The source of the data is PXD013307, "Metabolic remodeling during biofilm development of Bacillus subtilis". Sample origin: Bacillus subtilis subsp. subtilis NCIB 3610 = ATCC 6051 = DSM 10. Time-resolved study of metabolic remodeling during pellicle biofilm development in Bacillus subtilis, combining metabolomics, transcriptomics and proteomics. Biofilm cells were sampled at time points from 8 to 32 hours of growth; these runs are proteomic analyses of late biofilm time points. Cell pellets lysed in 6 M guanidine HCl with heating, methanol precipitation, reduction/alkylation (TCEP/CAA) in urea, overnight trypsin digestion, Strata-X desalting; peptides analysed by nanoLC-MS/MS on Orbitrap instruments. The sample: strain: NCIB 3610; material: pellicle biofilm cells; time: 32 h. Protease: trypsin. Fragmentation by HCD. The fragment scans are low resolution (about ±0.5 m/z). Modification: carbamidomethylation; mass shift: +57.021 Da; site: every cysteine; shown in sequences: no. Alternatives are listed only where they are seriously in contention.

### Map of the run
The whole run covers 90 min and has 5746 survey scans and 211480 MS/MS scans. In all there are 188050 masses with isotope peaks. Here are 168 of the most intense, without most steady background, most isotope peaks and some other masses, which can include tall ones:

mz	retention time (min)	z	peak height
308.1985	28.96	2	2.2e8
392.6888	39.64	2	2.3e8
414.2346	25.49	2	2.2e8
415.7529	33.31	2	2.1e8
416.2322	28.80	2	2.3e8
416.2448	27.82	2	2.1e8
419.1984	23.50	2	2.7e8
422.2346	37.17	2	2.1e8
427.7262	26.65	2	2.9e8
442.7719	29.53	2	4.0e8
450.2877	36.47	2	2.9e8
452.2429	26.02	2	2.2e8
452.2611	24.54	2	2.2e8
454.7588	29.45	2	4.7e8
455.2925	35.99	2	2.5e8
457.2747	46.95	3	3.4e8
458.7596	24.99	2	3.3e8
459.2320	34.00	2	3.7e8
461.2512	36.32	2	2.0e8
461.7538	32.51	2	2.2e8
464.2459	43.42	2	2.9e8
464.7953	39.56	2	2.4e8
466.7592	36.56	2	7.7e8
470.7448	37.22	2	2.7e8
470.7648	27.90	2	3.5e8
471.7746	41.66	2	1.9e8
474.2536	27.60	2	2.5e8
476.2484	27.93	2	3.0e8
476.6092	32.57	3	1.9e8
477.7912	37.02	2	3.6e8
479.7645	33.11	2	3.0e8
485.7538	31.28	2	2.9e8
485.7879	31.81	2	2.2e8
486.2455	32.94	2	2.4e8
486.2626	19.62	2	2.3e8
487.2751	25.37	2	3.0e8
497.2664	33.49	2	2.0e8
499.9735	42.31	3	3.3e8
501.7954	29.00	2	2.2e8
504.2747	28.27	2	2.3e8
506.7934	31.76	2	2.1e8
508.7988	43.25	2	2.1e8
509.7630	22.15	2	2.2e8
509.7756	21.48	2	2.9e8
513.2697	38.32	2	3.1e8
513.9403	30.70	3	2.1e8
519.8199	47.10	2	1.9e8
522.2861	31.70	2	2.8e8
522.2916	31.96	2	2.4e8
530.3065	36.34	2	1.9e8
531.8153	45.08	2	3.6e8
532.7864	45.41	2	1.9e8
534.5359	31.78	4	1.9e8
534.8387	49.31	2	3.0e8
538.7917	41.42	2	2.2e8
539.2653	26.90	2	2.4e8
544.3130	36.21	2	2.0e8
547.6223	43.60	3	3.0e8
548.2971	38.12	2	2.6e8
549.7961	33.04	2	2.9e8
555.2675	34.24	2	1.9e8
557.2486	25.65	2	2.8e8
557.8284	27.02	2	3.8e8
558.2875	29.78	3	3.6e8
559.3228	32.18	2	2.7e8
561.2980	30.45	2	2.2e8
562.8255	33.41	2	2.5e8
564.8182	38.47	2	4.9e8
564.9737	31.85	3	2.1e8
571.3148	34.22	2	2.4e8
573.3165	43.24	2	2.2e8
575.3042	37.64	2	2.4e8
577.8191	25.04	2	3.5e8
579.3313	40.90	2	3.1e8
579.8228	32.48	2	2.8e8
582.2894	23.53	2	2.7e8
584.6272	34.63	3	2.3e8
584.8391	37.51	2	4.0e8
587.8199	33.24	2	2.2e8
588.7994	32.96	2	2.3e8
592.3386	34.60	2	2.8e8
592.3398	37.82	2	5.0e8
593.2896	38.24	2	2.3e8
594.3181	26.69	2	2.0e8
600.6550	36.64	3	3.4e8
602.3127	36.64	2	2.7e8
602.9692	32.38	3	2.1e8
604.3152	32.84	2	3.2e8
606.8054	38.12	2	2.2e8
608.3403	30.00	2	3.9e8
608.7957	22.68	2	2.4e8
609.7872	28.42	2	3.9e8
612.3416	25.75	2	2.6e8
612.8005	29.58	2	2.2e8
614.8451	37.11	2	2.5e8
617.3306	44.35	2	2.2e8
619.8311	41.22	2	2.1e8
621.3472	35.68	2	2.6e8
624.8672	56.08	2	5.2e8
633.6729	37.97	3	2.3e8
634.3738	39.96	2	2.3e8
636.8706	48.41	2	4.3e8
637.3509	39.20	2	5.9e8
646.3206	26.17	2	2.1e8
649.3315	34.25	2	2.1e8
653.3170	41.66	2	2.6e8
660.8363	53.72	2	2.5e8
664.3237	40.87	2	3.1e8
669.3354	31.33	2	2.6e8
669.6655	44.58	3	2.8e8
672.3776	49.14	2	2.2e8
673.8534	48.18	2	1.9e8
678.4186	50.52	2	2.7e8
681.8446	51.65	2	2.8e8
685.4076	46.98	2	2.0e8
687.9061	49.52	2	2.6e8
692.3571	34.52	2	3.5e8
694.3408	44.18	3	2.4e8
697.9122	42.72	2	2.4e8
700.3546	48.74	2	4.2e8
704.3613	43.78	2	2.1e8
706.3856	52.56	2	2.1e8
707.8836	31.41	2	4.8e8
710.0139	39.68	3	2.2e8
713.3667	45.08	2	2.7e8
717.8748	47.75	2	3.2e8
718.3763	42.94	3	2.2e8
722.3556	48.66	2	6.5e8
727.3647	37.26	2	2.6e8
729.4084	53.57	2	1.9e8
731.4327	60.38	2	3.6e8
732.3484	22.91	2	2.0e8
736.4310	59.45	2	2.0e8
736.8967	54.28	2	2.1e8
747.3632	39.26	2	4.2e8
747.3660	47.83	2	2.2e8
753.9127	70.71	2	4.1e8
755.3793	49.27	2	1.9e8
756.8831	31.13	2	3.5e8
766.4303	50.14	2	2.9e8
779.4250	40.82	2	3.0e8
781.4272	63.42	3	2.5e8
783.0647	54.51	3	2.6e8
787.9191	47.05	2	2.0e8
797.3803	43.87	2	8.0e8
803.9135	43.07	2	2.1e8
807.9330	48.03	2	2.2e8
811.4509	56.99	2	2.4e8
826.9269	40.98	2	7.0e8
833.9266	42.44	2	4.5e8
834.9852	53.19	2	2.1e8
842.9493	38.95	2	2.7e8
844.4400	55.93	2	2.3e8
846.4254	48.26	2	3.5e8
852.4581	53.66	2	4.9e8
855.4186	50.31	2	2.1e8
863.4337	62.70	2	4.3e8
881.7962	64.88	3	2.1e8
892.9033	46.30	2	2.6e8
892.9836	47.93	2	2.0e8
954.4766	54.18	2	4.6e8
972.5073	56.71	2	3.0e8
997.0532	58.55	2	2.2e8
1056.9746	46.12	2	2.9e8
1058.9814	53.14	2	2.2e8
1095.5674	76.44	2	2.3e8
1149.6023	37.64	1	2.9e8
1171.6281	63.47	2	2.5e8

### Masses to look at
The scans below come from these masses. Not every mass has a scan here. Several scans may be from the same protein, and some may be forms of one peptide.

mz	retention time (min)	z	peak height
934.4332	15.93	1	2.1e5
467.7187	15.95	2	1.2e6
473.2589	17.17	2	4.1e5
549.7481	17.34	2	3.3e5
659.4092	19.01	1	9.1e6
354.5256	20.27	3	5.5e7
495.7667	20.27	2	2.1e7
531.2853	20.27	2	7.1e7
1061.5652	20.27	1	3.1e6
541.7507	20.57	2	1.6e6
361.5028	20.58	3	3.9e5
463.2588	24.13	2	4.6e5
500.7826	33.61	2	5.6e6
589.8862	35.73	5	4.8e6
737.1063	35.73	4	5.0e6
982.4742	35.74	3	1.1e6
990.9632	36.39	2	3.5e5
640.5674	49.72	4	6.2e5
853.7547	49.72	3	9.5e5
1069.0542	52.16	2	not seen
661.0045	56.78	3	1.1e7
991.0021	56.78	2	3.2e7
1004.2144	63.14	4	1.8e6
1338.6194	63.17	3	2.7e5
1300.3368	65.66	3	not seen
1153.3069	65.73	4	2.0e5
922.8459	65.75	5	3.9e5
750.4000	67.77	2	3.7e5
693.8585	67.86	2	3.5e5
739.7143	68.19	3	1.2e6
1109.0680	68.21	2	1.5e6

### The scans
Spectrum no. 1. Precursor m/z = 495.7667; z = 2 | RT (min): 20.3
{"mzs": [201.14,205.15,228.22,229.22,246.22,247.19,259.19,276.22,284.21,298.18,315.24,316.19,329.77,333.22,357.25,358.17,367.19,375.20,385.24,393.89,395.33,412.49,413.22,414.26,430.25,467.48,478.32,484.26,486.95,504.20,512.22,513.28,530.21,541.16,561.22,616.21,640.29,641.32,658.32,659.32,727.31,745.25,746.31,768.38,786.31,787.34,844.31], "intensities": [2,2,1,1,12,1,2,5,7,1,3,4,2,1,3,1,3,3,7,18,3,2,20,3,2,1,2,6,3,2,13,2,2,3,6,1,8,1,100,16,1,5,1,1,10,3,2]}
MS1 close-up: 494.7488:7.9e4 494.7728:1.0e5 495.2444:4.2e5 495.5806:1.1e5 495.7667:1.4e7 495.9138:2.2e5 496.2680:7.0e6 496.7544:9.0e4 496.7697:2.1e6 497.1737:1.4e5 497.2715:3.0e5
Assigned peaks:
  246.22 y2 +VK
  375.20 y3 +E
  561.22 y5 +GE
  658.32 y6 +P
  329.77 y6²⁺
  786.31 y7 +K
  393.89 y7²⁺
  616.21 b6
  745.25 b7 +E
  357.25 y3-H2O
  640.29 y6-H2O
  315.24 b3-H2O
  316.19 b3-NH3
  413.22 b4-NH3
  414.26 b4-NH3 isotope
  659.32 y6 isotope
  746.31 b7 isotope
  787.34 y7 isotope
Top hit: GFKPGEEVK - 99%
Source protein: Enolase (eno, P37869)

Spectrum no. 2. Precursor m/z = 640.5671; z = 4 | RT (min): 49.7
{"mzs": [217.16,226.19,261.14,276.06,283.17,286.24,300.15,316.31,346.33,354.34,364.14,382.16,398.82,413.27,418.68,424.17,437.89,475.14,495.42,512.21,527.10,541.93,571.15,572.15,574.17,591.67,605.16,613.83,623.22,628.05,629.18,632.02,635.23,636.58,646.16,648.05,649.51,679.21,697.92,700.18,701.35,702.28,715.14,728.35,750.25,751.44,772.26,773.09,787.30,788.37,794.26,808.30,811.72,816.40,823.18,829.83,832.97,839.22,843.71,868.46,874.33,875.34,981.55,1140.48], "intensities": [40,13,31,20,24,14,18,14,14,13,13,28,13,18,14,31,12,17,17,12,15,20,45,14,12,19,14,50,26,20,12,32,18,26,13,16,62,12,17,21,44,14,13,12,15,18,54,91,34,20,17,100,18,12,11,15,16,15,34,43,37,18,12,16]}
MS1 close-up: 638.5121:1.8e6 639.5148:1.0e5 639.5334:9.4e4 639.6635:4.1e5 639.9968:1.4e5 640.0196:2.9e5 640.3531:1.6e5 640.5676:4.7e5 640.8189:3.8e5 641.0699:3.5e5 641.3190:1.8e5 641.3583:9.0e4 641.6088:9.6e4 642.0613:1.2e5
Assigned peaks:
  261.14 y2 +NK
  424.17 y3 +Y
  571.15 y4 +F
  286.24 y4²⁺
  700.18 y5 +E
  787.30 y6 +S
  874.33 y7 +S
  632.02 y11²⁺
  823.18 y14²⁺ +K[+70.0419]LA
  276.06 b3 +AGF
  816.40 b8
  613.83 b11²⁺ +VK[+70.0419]L
  649.51 b12²⁺ +A
  772.26 b14²⁺ +MD
  808.30 b15²⁺ +A
  843.71 b16²⁺ +A
  572.15 y4 isotope
  875.34 y7 isotope
Top hit: AGFKPGEEVK[+70.0419]LAMDAASSEFYNK - 85%
Source protein: Enolase (eno, P37869)

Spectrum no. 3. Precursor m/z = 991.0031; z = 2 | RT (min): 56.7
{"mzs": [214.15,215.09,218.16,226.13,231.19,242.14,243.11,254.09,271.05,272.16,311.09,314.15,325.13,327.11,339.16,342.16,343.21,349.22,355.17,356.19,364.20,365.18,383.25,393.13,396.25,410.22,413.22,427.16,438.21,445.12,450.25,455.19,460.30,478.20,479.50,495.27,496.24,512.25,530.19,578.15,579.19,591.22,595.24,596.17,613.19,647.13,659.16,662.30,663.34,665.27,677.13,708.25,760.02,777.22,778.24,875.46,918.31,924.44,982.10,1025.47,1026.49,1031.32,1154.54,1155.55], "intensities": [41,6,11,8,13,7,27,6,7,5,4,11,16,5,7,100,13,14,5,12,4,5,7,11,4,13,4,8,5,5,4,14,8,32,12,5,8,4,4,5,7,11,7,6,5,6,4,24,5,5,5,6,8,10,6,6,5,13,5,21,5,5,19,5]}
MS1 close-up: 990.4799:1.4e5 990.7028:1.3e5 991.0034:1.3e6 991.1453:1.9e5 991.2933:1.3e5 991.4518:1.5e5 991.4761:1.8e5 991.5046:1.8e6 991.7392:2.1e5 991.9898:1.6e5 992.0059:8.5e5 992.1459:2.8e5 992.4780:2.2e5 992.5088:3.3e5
Assigned peaks:
  218.16 y2 +AK
  349.22 y3 +M
  478.20 y4 +E
  591.22 y5 +I
  662.30 y6 +A
  777.22 y7 +D
  924.44 y8 +F
  1025.47 y9 +T
  1154.54 y10 +E
  214.15 b2 +VN
  342.16 b3 +Q
  455.19 b4 +I
  512.25 b5 +G
  613.19 b6 +T
  460.30 y4-H2O
  325.13 b3-NH3
  438.21 b4-NH3
  495.27 b5-NH3
  595.24 b6-H2O
  314.15 a3
  427.16 a4
  982.10 parent-H2O²⁺
  663.34 y6 isotope
  1026.49 y9 isotope
  1155.55 y10 isotope
Top hit: VNQIGTLTETFDAIEMAK - 99%
Source protein: Enolase (eno, P37869)

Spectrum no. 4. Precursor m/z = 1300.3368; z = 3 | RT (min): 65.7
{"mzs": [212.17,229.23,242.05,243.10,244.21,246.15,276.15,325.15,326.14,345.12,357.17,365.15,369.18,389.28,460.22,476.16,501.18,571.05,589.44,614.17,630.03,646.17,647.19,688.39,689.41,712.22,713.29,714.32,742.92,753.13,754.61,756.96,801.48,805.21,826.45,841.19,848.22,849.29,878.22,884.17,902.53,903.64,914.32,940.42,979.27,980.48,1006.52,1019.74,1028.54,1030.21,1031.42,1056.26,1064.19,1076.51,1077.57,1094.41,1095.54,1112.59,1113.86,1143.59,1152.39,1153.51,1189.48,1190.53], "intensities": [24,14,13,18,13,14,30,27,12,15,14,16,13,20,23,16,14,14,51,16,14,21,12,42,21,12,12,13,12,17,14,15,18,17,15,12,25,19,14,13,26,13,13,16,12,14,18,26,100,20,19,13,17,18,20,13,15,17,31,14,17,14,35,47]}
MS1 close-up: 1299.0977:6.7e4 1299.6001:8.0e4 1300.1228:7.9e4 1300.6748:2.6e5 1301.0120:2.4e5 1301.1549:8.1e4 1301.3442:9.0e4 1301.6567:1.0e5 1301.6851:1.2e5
Assigned peaks:
  276.15 y2 +EK
  389.28 y3 +I
  460.22 y4 +A
  589.44 y5 +E
  688.39 y6 +V
  801.48 y7 +I
  902.53 y8 +T
  1143.59 y10 +LQ
  826.45 b8
  1112.59 b11 +NTA
  756.96 b15²⁺
  1113.86 b23²⁺
  369.18 b4-H2O
  689.41 y6 isotope
  903.64 y8 isotope
Top hit: SVLSAK[+70.0419]GLNTAVGDEGGFAPNLGSNEEALQTIVEAIEK - 35%
Source protein: Enolase (eno, P37869), if the peptide is right

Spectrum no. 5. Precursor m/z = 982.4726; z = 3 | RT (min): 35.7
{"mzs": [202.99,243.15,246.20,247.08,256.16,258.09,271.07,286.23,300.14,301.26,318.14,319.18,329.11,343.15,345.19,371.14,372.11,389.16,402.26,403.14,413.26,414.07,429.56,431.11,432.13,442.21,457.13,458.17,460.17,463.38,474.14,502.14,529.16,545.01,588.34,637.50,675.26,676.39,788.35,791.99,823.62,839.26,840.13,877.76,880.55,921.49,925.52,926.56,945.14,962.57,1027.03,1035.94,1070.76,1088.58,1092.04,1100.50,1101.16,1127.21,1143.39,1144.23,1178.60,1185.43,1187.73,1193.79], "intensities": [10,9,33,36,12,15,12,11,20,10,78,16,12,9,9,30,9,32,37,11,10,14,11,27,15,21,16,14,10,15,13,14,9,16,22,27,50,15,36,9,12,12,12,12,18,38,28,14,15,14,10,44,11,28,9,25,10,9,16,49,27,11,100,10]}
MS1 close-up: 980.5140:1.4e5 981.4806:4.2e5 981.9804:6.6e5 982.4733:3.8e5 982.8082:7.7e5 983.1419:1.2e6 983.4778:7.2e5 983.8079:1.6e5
Assigned peaks:
  246.20 y2 +VK
  345.19 y3 +V
  402.26 y4 +G
  588.34 y6 +GE
  675.26 y7 +S
  788.35 y8 +L
  925.52 y9 +H
  463.38 y9²⁺
  1088.58 y10 +Y
  545.01 y10²⁺
  637.50 y12²⁺ +GK
  823.62 y15²⁺ +KED
  880.55 y16²⁺ +N
  1035.94 y18²⁺ +FY
  1100.50 y19²⁺ +E
  791.99 y21³⁺ +SS
  877.76 y24³⁺ +DAA
  921.49 y25³⁺ +M
  431.11 b4
  502.14 b5 +A
  1127.21 b20-H2O²⁺
  403.14 y4 isotope
  676.39 y7 isotope
  926.56 y9 isotope
Top hit: LAMDAASSEFYNKEDGKYHLSGEGVVK - 99%
Source protein: Enolase (eno, P37869)

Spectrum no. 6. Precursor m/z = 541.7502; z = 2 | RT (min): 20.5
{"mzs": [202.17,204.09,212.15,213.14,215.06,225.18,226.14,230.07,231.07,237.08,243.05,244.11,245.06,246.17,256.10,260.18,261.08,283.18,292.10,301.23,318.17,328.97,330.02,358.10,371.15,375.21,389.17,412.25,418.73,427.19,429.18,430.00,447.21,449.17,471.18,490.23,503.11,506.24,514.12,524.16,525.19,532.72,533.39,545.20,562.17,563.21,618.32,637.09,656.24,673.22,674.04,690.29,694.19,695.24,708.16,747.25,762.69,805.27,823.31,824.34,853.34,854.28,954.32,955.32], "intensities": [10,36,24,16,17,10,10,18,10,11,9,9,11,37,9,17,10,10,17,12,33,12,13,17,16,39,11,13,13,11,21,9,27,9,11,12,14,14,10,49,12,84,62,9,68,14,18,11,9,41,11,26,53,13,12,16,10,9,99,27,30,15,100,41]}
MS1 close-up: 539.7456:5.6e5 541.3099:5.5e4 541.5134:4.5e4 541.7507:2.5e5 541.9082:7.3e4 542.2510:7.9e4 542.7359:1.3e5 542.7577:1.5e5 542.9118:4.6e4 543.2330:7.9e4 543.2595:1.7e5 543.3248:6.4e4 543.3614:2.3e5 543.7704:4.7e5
Assigned peaks:
  246.17 y2 +AR
  375.21 y3 +E
  490.23 y4 +D
  694.19 y6 +GF
  823.31 y7 +E
  412.25 y7²⁺
  954.32 y8 +M
  260.18 b2 +KM
  389.17 b3 +E
  243.05 b2-NH3
  371.15 b3-H2O
  429.18 b4-NH3
  690.29 b6-H2O
  532.72 parent-H2O²⁺
  695.24 y6 isotope
  824.34 y7 isotope
  955.32 y8 isotope
Top hit: KMEGFDEAR - 99%
Source protein: Ribosomal silencing factor RsfS (rsfS, P54457)

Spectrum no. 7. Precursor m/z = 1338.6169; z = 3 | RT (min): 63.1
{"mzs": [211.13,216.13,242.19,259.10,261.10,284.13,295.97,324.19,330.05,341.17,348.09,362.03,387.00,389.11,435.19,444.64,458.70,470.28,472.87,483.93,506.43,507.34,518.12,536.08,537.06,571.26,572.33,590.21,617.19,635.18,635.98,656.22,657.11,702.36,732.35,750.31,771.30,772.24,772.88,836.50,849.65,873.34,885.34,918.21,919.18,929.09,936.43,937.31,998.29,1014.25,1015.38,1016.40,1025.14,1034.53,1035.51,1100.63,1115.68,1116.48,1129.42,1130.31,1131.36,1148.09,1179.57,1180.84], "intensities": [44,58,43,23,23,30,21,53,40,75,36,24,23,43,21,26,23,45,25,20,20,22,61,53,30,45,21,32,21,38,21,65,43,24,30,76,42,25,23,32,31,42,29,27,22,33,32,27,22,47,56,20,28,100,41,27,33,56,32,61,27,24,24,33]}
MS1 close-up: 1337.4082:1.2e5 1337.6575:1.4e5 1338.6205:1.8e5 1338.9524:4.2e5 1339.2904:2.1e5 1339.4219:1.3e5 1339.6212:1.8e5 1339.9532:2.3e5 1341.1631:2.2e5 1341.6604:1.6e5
Assigned peaks:
  284.13 y2 +HK
  341.17 y3 +G
  470.28 y4 +E
  656.22 y5 +W
  771.30 y6 +D
  885.34 y7 +N
  1014.25 y8 +E
  1129.42 y9 +D
  1115.68 y19²⁺
  389.11 b4
  536.08 b5 +M[+15.9949]
  635.18 b6 +V
  750.31 b7 +D
  936.43 b8 +W
  1025.14 y18-H2O²⁺
  518.12 b5-H2O
  617.19 b6-H2O
  1179.57 y20²⁺ or b20²⁺
  772.24 y6 isotope
Top hit: TSAEM[+15.9949]VDWYEELVSKYPIISIEDGLDENDWEGHK - 99%
Source protein: Enolase (eno, P37869)

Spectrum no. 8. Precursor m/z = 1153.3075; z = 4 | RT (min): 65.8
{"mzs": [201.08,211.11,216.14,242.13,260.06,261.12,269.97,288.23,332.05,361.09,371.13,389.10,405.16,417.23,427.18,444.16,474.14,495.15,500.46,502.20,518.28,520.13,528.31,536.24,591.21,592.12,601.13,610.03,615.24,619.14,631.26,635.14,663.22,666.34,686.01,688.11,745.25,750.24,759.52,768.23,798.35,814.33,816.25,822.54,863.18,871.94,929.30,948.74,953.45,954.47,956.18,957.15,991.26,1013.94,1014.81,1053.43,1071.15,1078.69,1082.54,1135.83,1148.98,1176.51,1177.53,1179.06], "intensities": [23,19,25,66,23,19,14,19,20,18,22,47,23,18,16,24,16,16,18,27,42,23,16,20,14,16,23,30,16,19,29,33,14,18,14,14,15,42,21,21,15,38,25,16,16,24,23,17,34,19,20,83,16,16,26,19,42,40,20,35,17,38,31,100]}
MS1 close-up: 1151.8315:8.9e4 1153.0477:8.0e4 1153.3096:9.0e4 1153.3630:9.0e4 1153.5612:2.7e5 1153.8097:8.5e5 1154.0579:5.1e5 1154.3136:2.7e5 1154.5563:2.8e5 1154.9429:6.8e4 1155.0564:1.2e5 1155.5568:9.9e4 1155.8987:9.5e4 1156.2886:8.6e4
Assigned peaks:
  405.16 y3 +TER
  518.28 y4 +L
  631.26 y5 +L
  759.52 y6 +K
  953.45 y8 +GH
  1082.54 y9 +E
  814.33 y13²⁺
  1078.69 y18²⁺
  1176.51 y30³⁺
  260.06 b3 +TSA
  389.10 b4 +E
  520.13 b5 +M
  619.14 b6 +V
  242.13 b3-H2O
  371.13 b4-H2O
  502.20 b5-H2O
  361.09 a4
  591.21 a6
  1013.94 y17²⁺ or y26-H2O³⁺
  1148.98 parent-H2O⁴⁺
  954.47 y8 isotope
Top hit: TSAEMVDWYEELVSKYPIISIEDGLDENDWEGHKLLTER - 95%
Source protein: Enolase (eno, P37869)

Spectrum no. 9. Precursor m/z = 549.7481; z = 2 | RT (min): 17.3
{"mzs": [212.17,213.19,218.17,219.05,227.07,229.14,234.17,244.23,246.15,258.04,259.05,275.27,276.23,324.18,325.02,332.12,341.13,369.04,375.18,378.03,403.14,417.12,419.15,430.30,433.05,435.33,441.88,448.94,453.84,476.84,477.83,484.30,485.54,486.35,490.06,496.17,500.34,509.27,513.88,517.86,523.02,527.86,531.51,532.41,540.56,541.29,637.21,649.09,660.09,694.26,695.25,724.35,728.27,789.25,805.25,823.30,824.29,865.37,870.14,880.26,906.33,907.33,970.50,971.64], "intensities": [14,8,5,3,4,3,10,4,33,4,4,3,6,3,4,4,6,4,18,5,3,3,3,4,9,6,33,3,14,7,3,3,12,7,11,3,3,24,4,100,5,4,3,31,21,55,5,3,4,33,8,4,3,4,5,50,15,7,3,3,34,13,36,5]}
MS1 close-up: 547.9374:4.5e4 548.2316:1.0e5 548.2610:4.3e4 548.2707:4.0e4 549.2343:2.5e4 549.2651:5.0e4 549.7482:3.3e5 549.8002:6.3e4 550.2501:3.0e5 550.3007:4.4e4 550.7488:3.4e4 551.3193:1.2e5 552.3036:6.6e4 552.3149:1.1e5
Against scan 6, the neutral mass is about 16.00 Da heavier. Recurring here: that scan's y2, y3, y4, y6 and y7. Moved by the same mass: scan 6's b2 to 276.23, y8 to 970.50.
Assigned peaks:
  246.15 y2 +AR
  375.18 y3 +E
  490.06 y4 +D
  637.21 y5 +F
  694.26 y6 +G
  823.30 y7 +E
  970.50 y8 +M[+15.9949]
  485.54 y8²⁺
  276.23 b2 +KM[+15.9949]
  724.35 b6
  229.14 y2-NH3
  805.25 y7-H2O
  258.04 b2-H2O
  259.05 b2-NH3
  906.33 b8-H2O
  453.84 b8-H2O²⁺
  540.56 parent-H2O²⁺
  695.25 y6 isotope
  824.29 y7 isotope
  971.64 y8 isotope
Top hit: KM[+15.9949]EGFDEAR - 99%
Source protein: Ribosomal silencing factor RsfS (rsfS, P54457)

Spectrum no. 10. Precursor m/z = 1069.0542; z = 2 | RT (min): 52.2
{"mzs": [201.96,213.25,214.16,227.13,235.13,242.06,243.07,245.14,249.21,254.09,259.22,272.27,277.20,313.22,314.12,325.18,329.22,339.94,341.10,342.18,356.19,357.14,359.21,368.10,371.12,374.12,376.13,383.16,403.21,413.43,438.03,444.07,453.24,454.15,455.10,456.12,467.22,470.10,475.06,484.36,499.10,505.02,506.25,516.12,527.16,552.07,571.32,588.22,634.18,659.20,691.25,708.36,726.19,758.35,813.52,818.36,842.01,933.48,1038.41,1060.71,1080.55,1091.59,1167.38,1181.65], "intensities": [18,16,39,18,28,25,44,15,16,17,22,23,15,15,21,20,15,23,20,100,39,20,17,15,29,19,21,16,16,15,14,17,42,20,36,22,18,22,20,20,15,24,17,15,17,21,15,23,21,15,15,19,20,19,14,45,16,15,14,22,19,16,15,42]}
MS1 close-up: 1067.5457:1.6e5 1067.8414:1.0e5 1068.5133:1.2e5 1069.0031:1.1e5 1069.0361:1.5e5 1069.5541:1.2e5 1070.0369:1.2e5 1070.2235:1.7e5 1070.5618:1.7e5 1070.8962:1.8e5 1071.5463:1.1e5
Against scan 3, the neutral mass is about 156.10 Da heavier. The peaks in common include scan 3's b2, b3 and b4. Shifted by that mass: scan 3's y2 to 374.12 (y3 here), y3 to 505.02 (y4 here), y4 to 634.18 (y5 here), y6 to 818.36 (y7 here), y7 to 933.48 (y8 here).
Assigned peaks:
  374.12 y3 +AKR
  505.02 y4 +M
  634.18 y5 +E
  818.36 y7 +AI
  933.48 y8 +D
  1080.55 y9 +F
  1181.65 y10 +T
  813.52 y14²⁺
  842.01 y15²⁺ +G
  214.16 b2 +VN
  342.18 b3 +Q
  455.10 b4 +I
  726.19 b7 +GTL
  356.19 y3-H2O
  325.18 b3-NH3
  438.03 b4-NH3
  708.36 b7-H2O
  314.12 a3
Top hit: VNQIGTLTETFDAIEMAKR - 99%
Source protein: Enolase (eno, P37869)

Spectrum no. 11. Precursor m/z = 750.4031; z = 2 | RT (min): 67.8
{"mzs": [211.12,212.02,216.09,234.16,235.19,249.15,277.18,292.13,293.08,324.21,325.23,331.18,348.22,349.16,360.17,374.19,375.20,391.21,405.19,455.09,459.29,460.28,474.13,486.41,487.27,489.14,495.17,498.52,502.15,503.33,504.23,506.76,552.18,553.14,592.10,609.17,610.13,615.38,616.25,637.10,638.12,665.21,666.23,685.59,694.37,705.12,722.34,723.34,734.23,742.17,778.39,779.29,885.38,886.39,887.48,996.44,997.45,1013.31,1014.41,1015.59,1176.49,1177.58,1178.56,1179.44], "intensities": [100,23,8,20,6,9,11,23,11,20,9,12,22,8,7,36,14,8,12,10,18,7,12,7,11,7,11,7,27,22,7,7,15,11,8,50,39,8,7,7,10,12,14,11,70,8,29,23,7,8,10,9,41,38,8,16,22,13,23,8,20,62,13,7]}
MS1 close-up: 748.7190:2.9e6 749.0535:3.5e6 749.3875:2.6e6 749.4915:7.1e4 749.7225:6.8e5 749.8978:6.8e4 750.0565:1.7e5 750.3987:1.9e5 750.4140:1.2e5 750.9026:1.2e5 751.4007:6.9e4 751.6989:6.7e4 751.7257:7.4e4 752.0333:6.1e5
Assigned peaks:
  234.16 y2 +SK
  348.22 y3 +N
  495.17 y4 +F
  552.18 y5 +G
  609.17 y6 +G
  722.34 y7 +L
  885.38 y8 +Y
  1176.49 y10 +YQ
  211.12 b2 +IP
  324.21 b3 +L
  487.27 b4 +Y
  615.38 b5 +Q
  778.39 b6 +Y
  216.09 y2-H2O
  331.18 y3-NH3
  996.44 y9-NH3
  459.29 a4
Top hit: IPLYQYLGGFNSK - 99%
Source protein: Enolase (eno, P37869)

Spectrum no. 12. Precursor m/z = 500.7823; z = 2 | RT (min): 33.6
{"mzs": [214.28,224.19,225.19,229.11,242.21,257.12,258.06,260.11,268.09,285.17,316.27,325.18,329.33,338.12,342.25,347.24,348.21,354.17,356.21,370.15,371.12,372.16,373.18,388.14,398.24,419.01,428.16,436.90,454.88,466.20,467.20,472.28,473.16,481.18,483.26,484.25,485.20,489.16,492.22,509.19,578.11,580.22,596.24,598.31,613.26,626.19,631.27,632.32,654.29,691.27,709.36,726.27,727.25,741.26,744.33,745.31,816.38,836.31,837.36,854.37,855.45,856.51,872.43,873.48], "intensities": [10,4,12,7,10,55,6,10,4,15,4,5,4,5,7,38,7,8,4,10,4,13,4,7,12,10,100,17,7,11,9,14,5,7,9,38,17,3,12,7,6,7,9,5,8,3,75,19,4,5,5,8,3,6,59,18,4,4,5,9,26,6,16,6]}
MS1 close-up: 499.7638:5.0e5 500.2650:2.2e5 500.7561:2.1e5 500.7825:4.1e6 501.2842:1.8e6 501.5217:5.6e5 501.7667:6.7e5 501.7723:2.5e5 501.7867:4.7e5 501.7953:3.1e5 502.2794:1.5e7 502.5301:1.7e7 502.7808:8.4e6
Assigned peaks:
  260.11 y2 +LK
  347.24 y3 +S
  484.25 y4 +H
  631.27 y5 +F
  316.27 y5²⁺
  744.33 y6 +I
  872.43 y7 +Q
  436.90 y7²⁺
  472.28 y8²⁺ +A
  257.12 b3 +GAQ
  370.15 b4 +I
  654.29 b6 +FH
  741.26 b7 +S
  854.37 b8 +L
  242.21 y2-H2O
  466.20 y4-H2O
  613.26 y5-H2O
  855.45 y7-NH3
  836.31 b8-H2O
  837.36 b8-NH3
  229.11 a3
  428.16 b8²⁺ or y7-H2O²⁺
  371.12 b4 isotope
  632.32 y5 isotope
  745.31 y6 isotope
  856.51 y7-NH3 isotope
  873.48 y7 isotope
Top hit: GAQIFHSLK - 99%
Source protein: Enolase (eno, P37869)

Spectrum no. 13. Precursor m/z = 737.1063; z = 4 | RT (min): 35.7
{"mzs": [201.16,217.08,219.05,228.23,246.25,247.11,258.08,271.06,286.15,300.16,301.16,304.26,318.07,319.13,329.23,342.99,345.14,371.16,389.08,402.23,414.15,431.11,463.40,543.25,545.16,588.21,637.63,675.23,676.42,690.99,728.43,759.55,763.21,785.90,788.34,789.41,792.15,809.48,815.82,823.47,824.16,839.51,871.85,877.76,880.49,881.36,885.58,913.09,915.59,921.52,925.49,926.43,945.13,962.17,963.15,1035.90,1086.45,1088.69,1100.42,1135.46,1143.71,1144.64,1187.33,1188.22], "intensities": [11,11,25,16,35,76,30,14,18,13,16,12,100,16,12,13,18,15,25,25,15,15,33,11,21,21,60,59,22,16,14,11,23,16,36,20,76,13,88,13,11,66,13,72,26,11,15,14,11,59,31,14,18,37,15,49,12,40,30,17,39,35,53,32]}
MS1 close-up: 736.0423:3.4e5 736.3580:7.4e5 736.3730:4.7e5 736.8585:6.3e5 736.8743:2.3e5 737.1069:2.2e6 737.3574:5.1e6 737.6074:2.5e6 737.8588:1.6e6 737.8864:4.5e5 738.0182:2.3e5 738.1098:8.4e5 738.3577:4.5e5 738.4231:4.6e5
The same neutral mass as scan 5, at another charge and at about the same time. Shared peaks include that scan's y10, y12²⁺, y15²⁺, y16²⁺, y18²⁺, y19²⁺, y21³⁺ and y24³⁺.
Assigned peaks:
  246.25 y2 +VK
  345.14 y3 +V
  402.23 y4 +G
  588.21 y6 +GE
  675.23 y7 +S
  788.34 y8 +L
  925.49 y9 +H
  463.40 y9²⁺
  1088.69 y10 +Y
  637.63 y12²⁺ +GK
  759.55 y14²⁺ +ED
  823.47 y15²⁺ +K
  880.49 y16²⁺ +N
  962.17 y17²⁺ +Y
  1035.90 y18²⁺ +F
  690.99 y18³⁺
  1100.42 y19²⁺ +E
  1143.71 y20²⁺ +S
  1187.33 y21²⁺ +S
  792.15 y21³⁺
  815.82 y22³⁺ +A
  877.76 y24³⁺ +DA
  431.11 b4
  228.23 y2-H2O
  676.42 y7 isotope
  789.41 y8 isotope
  926.43 y9 isotope
Top hit: LAMDAASSEFYNKEDGKYHLSGEGVVK - 99%
Source protein: Enolase (eno, P37869)

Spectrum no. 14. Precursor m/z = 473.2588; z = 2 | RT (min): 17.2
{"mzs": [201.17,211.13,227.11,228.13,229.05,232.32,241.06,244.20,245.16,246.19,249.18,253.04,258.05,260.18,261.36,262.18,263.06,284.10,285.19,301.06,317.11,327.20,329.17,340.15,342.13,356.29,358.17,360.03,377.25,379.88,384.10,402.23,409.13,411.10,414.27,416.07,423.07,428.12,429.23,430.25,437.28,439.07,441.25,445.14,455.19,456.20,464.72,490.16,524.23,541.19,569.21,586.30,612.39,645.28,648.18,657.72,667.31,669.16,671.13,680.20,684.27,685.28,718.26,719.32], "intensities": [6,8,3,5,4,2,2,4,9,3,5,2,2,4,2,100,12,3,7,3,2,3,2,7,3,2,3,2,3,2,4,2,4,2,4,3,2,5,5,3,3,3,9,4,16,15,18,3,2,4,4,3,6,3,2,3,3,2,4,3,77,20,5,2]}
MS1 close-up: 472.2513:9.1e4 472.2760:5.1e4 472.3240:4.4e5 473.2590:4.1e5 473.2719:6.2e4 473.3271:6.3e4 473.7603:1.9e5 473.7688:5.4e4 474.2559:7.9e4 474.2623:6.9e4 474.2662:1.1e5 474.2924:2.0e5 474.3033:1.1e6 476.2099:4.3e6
Assigned peaks:
  262.18 y2 +SR
  490.16 y4 +LD
  718.26 y6 +EV
  228.13 b2 +AR
  456.20 b4 +EV
  569.21 b5 +L
  684.27 b6 +D
  211.13 b2-NH3
  340.15 b3-NH3
  667.31 b6-NH3
  329.17 a3
  685.28 b6 isotope
  719.32 y6 isotope
Top hit: AREVLDSR - 95%
Source protein: Enolase (eno, P37869)

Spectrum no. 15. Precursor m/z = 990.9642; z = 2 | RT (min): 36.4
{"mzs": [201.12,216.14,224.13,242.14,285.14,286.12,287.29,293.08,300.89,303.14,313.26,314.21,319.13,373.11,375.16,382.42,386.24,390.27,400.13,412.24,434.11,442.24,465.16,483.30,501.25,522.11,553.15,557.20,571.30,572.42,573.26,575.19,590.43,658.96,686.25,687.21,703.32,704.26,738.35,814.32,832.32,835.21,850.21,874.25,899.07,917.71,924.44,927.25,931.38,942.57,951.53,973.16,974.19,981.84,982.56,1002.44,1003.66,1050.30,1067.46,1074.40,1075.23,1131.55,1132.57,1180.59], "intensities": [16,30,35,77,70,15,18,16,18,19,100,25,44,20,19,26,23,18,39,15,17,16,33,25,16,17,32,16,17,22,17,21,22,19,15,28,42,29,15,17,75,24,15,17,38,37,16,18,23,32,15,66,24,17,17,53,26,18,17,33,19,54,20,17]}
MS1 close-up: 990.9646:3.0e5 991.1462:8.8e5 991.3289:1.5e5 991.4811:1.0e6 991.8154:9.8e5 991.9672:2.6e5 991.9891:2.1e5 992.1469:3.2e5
Assigned peaks:
  319.13 y3 +GDK
  434.11 y4 +D
  703.32 y6 +LR
  832.32 y7 +E
  931.38 y8 +V
  1002.44 y9 +A
  1131.55 y10 +E
  899.07 y17²⁺
  942.57 y18²⁺ +S
  242.14 b3 +PSG
  313.26 b4 +A
  400.13 b5 +S
  501.25 b6 +T
  687.21 b8 +GE
  850.21 b9 +Y
  1050.30 b11 +EA
  686.25 y6-NH3
  814.32 y7-H2O
  224.13 b3-H2O
  285.14 a4
  981.84 parent-H2O²⁺
  1132.57 y10 isotope
Top hit: PSGASTGEYEAVELRDGDK - 99%
Source protein: Enolase (eno, P37869)

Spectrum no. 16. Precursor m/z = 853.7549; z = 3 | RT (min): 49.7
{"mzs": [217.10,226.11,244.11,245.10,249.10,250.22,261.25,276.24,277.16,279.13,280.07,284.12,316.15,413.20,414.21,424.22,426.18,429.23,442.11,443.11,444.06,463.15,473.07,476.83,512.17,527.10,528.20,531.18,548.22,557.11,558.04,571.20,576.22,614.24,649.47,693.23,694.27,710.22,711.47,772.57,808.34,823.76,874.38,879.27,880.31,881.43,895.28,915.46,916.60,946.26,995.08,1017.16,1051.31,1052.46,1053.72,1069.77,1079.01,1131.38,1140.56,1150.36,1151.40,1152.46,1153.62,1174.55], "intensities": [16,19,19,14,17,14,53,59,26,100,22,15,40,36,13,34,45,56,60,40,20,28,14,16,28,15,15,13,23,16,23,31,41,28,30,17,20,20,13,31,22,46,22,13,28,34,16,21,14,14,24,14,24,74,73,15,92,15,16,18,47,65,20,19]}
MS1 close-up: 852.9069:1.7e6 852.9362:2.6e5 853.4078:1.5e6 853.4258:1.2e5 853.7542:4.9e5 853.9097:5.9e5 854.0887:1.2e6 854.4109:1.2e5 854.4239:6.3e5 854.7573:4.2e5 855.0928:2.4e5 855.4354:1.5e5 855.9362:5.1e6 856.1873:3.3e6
Assigned peaks: -
Top hit: no reliable match

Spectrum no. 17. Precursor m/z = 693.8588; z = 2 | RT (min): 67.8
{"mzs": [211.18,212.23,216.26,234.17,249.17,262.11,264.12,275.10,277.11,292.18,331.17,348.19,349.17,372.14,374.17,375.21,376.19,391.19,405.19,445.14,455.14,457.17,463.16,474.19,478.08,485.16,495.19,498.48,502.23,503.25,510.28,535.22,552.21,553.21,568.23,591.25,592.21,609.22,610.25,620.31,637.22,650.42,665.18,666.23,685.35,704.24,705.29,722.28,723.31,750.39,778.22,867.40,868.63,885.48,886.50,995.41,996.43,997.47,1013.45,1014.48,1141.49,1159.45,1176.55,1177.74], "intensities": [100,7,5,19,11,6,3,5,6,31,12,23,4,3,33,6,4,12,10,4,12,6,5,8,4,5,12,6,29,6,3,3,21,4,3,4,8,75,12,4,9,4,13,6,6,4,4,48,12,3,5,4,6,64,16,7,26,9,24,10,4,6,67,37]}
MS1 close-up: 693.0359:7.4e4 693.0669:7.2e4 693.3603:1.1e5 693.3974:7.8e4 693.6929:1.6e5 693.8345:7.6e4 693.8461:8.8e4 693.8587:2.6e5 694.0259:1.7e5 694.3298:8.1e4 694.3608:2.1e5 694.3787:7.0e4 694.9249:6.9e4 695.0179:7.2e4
Compared with scan 11, the neutral mass is about 113.09 Da lighter. Shared peaks include scan 11's y2, y3, y4, y5, y6, y7, y8 and y10. Shifted by that mass: scan 11's b3 to 211.18 (b2 here), b4 to 374.17 (b3 here), b5 to 502.23 (b4 here), b6 to 665.18 (b5 here).
Assigned peaks:
  234.17 y2 +SK
  348.19 y3 +N
  495.19 y4 +F
  552.21 y5 +G
  609.22 y6 +G
  722.28 y7 +L
  885.48 y8 +Y
  1013.45 y9 +Q
  1176.55 y10 +Y
  211.18 b2 +PL
  374.17 b3 +Y
  502.23 b4 +Q
  665.18 b5 +Y
  331.17 y3-NH3
  535.22 y5-NH3
  591.25 y6-H2O
  592.21 y6-NH3
  705.29 y7-NH3
  867.40 y8-H2O
  995.41 y9-H2O
  996.43 y9-NH3
  1159.45 y10-NH3
  485.16 b4-NH3
  474.19 a4
  637.22 a5
  750.39 a6
  375.21 b3 isotope
  503.25 b4 isotope
  553.21 y5 isotope
  610.25 y6 isotope
  666.23 b5 isotope
  723.31 y7 isotope
  886.50 y8 isotope
  997.47 y9-NH3 isotope
  1014.48 y9 isotope
  1177.74 y10 isotope
Top hit: PLYQYLGGFNSK - 99%
Source protein: Enolase (eno, P37869)

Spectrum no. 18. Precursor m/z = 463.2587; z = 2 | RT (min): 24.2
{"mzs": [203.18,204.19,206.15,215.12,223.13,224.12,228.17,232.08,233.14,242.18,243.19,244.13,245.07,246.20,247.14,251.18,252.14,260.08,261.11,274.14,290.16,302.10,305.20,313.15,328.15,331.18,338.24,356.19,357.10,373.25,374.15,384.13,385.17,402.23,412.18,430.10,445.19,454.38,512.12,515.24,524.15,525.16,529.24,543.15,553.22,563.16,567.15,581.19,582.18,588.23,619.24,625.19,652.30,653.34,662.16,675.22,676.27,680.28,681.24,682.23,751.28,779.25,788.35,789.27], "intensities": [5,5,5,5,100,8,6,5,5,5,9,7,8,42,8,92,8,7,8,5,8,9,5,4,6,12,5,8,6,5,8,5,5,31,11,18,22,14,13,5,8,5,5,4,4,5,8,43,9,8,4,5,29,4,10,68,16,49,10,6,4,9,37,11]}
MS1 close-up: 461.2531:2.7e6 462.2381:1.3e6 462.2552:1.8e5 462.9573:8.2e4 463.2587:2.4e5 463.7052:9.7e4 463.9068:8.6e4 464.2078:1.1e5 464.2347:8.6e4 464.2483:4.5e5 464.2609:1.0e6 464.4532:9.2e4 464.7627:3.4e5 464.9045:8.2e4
Against scan 5, this peptide measures about 2019.89 Da lighter. Shared peaks include scan 5's y2, y4, y6, y7 and y8.
Assigned peaks:
  246.20 y2 +VK
  402.23 y4 +GV
  588.23 y6 +GE
  675.22 y7 +S
  788.35 y8 +L
  251.18 b2 +HL
  524.15 b5 +SGE
  581.19 b6 +G
  680.28 b7 +V
  779.25 b8 +V
  228.17 y2-H2O
  328.15 y3-NH3
  385.17 y4-NH3
  233.14 b2-H2O
  563.16 b6-H2O
  662.16 b7-H2O
  223.13 a2
  652.30 a7
  454.38 parent-H2O²⁺
  582.18 b6 isotope
  676.27 y7 isotope
  681.24 b7 isotope
  789.27 y8 isotope
Top hit: HLSGEGVVK - 99%
Source protein: Enolase (eno, P37869)

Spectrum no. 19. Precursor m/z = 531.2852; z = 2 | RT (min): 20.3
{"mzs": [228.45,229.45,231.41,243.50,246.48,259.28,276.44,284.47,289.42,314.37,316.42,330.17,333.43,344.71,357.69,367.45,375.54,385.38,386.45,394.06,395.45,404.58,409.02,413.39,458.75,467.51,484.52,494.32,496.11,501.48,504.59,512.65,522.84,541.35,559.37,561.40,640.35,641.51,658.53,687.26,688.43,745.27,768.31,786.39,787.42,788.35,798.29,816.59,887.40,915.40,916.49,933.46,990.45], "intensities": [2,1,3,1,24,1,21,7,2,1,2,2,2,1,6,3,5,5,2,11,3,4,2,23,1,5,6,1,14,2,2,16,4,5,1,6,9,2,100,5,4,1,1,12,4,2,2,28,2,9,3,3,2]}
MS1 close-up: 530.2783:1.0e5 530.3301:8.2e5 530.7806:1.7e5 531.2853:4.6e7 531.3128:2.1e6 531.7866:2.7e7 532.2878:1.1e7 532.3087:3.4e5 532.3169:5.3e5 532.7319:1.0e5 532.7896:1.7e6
Relative to scan 1, the neutral mass is about 71.04 Da heavier. The two peak together, so the shorter may have broken off the longer in the ion source. Shared peaks include scan 1's y2, y3, y5, y6, y7 and y7²⁺. Shifted by that mass: that scan's b7 to 816.59 (b8 here).
Assigned peaks:
  246.48 y2 +VK
  375.54 y3 +E
  561.40 y5 +GE
  658.53 y6 +P
  786.39 y7 +K
  394.06 y7²⁺
  467.51 y8²⁺ +F
  496.11 y9²⁺ +G
  276.44 b3 +AGF
  404.58 b4 +K
  501.48 b5 +P
  816.59 b8 +GEE
  915.40 b9 +V
  228.45 y2-H2O
  484.52 b5-NH3
  541.35 b6-NH3
  787.42 y7 isotope
  916.49 b9 isotope
Top hit: AGFKPGEEVK - 99%
Source protein: Enolase (eno, P37869)

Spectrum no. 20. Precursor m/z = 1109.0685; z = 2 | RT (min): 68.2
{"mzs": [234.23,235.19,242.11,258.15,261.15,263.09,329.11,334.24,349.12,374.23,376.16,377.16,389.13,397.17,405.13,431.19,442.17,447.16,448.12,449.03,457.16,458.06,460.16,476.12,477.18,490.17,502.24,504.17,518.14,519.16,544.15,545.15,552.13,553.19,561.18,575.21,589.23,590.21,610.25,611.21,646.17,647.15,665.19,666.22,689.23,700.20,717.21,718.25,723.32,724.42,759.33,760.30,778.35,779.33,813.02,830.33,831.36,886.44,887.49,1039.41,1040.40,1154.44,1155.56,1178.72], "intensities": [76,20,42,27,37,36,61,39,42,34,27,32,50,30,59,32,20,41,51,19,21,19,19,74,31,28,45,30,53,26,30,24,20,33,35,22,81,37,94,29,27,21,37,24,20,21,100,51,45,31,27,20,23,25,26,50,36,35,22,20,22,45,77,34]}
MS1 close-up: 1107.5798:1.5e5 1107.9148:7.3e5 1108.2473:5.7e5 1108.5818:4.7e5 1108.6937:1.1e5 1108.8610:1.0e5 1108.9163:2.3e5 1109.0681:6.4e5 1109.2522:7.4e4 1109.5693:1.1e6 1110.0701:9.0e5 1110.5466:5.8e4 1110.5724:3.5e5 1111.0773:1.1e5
Assigned peaks:
  234.23 y2 +SK
  349.12 y3 +N[+0.9840]
  553.19 y5 +GF
  610.25 y6 +G
  723.32 y7 +L
  886.44 y8 +Y
  329.11 b4
  476.12 b5 +F
  589.23 b6 +L
  717.21 b7 +Q
  830.33 b8 +I
  1040.40 b10 +PL
  700.20 b7-NH3
  689.23 a7
  477.18 b5 isotope
  590.21 b6 isotope
  611.21 y6 isotope
  718.25 b7 isotope
  887.49 y8 isotope
Top hit: AAADFLQIPLYQYLGGFN[+0.9840]SK - 90%
Source protein: Enolase (eno, P37869)

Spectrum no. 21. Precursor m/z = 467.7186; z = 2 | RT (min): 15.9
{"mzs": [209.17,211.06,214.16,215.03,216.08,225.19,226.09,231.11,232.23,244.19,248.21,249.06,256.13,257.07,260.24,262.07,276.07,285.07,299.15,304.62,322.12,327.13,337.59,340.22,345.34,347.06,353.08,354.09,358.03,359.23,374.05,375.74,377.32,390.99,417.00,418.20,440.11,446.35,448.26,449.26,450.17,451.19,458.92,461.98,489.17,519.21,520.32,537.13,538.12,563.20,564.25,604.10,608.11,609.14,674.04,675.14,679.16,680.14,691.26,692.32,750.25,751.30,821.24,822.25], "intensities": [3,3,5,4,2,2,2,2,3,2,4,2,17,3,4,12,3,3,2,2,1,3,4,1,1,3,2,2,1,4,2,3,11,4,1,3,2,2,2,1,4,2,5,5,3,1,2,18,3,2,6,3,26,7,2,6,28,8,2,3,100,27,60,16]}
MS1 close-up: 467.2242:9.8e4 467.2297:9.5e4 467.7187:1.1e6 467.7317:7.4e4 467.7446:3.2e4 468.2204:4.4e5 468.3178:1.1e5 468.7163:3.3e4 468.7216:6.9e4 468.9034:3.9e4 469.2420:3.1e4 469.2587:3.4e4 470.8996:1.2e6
Assigned peaks:
  262.07 y2 +DK
  537.13 y4 +CD
  608.11 y5 +A
  679.16 y6 +A
  750.25 y7 +A
  821.24 y8 +A
  256.13 b3 +IAA
  327.13 b4 +A
  538.12 y4 isotope
  609.14 y5 isotope
  680.14 y6 isotope
  751.30 y7 isotope
  822.25 y8 isotope
Top hit: IAAAACDDK - 99%
Source protein: Ribosomal silencing factor RsfS (rsfS, P54457)

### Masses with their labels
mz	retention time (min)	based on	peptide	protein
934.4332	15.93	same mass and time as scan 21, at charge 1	IAAAACDDK	rsfS
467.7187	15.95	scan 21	IAAAACDDK	rsfS
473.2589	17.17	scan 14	AREVLDSR	eno
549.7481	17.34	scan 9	KM[+15.9949]EGFDEAR	rsfS
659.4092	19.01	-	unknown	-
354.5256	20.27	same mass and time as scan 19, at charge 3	AGFKPGEEVK	eno
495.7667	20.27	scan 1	GFKPGEEVK	eno
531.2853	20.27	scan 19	AGFKPGEEVK	eno
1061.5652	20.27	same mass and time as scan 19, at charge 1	AGFKPGEEVK	eno
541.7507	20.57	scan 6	KMEGFDEAR	rsfS
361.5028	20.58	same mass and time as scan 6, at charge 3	KMEGFDEAR	rsfS
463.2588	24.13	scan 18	HLSGEGVVK	eno
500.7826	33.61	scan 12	GAQIFHSLK	eno
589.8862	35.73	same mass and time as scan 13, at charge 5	LAMDAASSEFYNKEDGKYHLSGEGVVK	eno
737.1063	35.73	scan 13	LAMDAASSEFYNKEDGKYHLSGEGVVK	eno
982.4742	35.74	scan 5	LAMDAASSEFYNKEDGKYHLSGEGVVK	eno
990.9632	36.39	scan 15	PSGASTGEYEAVELRDGDK	eno
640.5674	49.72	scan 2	AGFKPGEEVK[+70.0419]LAMDAASSEFYNK	eno
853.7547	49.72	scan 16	unknown	-
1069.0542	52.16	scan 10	VNQIGTLTETFDAIEMAKR	eno
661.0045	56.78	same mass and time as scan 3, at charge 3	VNQIGTLTETFDAIEMAK	eno
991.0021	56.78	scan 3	VNQIGTLTETFDAIEMAK	eno
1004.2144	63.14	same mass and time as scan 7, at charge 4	TSAEM[+15.9949]VDWYEELVSKYPIISIEDGLDENDWEGHK	eno
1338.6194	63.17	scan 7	TSAEM[+15.9949]VDWYEELVSKYPIISIEDGLDENDWEGHK	eno
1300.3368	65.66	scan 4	SVLSAK[+70.0419]GLNTAVGDEGGFAPNLGSNEEALQTIVEAIEK (only a guess)	eno, if the peptide is right
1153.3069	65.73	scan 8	TSAEMVDWYEELVSKYPIISIEDGLDENDWEGHKLLTER	eno
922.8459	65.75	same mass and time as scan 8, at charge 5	TSAEMVDWYEELVSKYPIISIEDGLDENDWEGHKLLTER	eno
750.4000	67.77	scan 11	IPLYQYLGGFNSK	eno
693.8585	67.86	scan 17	PLYQYLGGFNSK	eno
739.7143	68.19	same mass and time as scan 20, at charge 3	AAADFLQIPLYQYLGGFN[+0.9840]SK	eno
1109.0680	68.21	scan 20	AAADFLQIPLYQYLGGFN[+0.9840]SK	eno

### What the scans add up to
- Scans 1, 2, 3, 5, 7, 8, 10, 11, 12, 13, 14, 15, 17, 18, 19 and 20: 15 peptides of Enolase (eno, P37869). These scans cover residues 9-16, 38-56, 121-140, 182-190, 229-304 and 340-358 of its 430 residues. Scan 4 may belong here too.
- Scans 6, 9 and 21: 2 peptides of Ribosomal silencing factor RsfS (rsfS, P54457). These scans cover residues 9-17 and 68-76 of its 118 residues.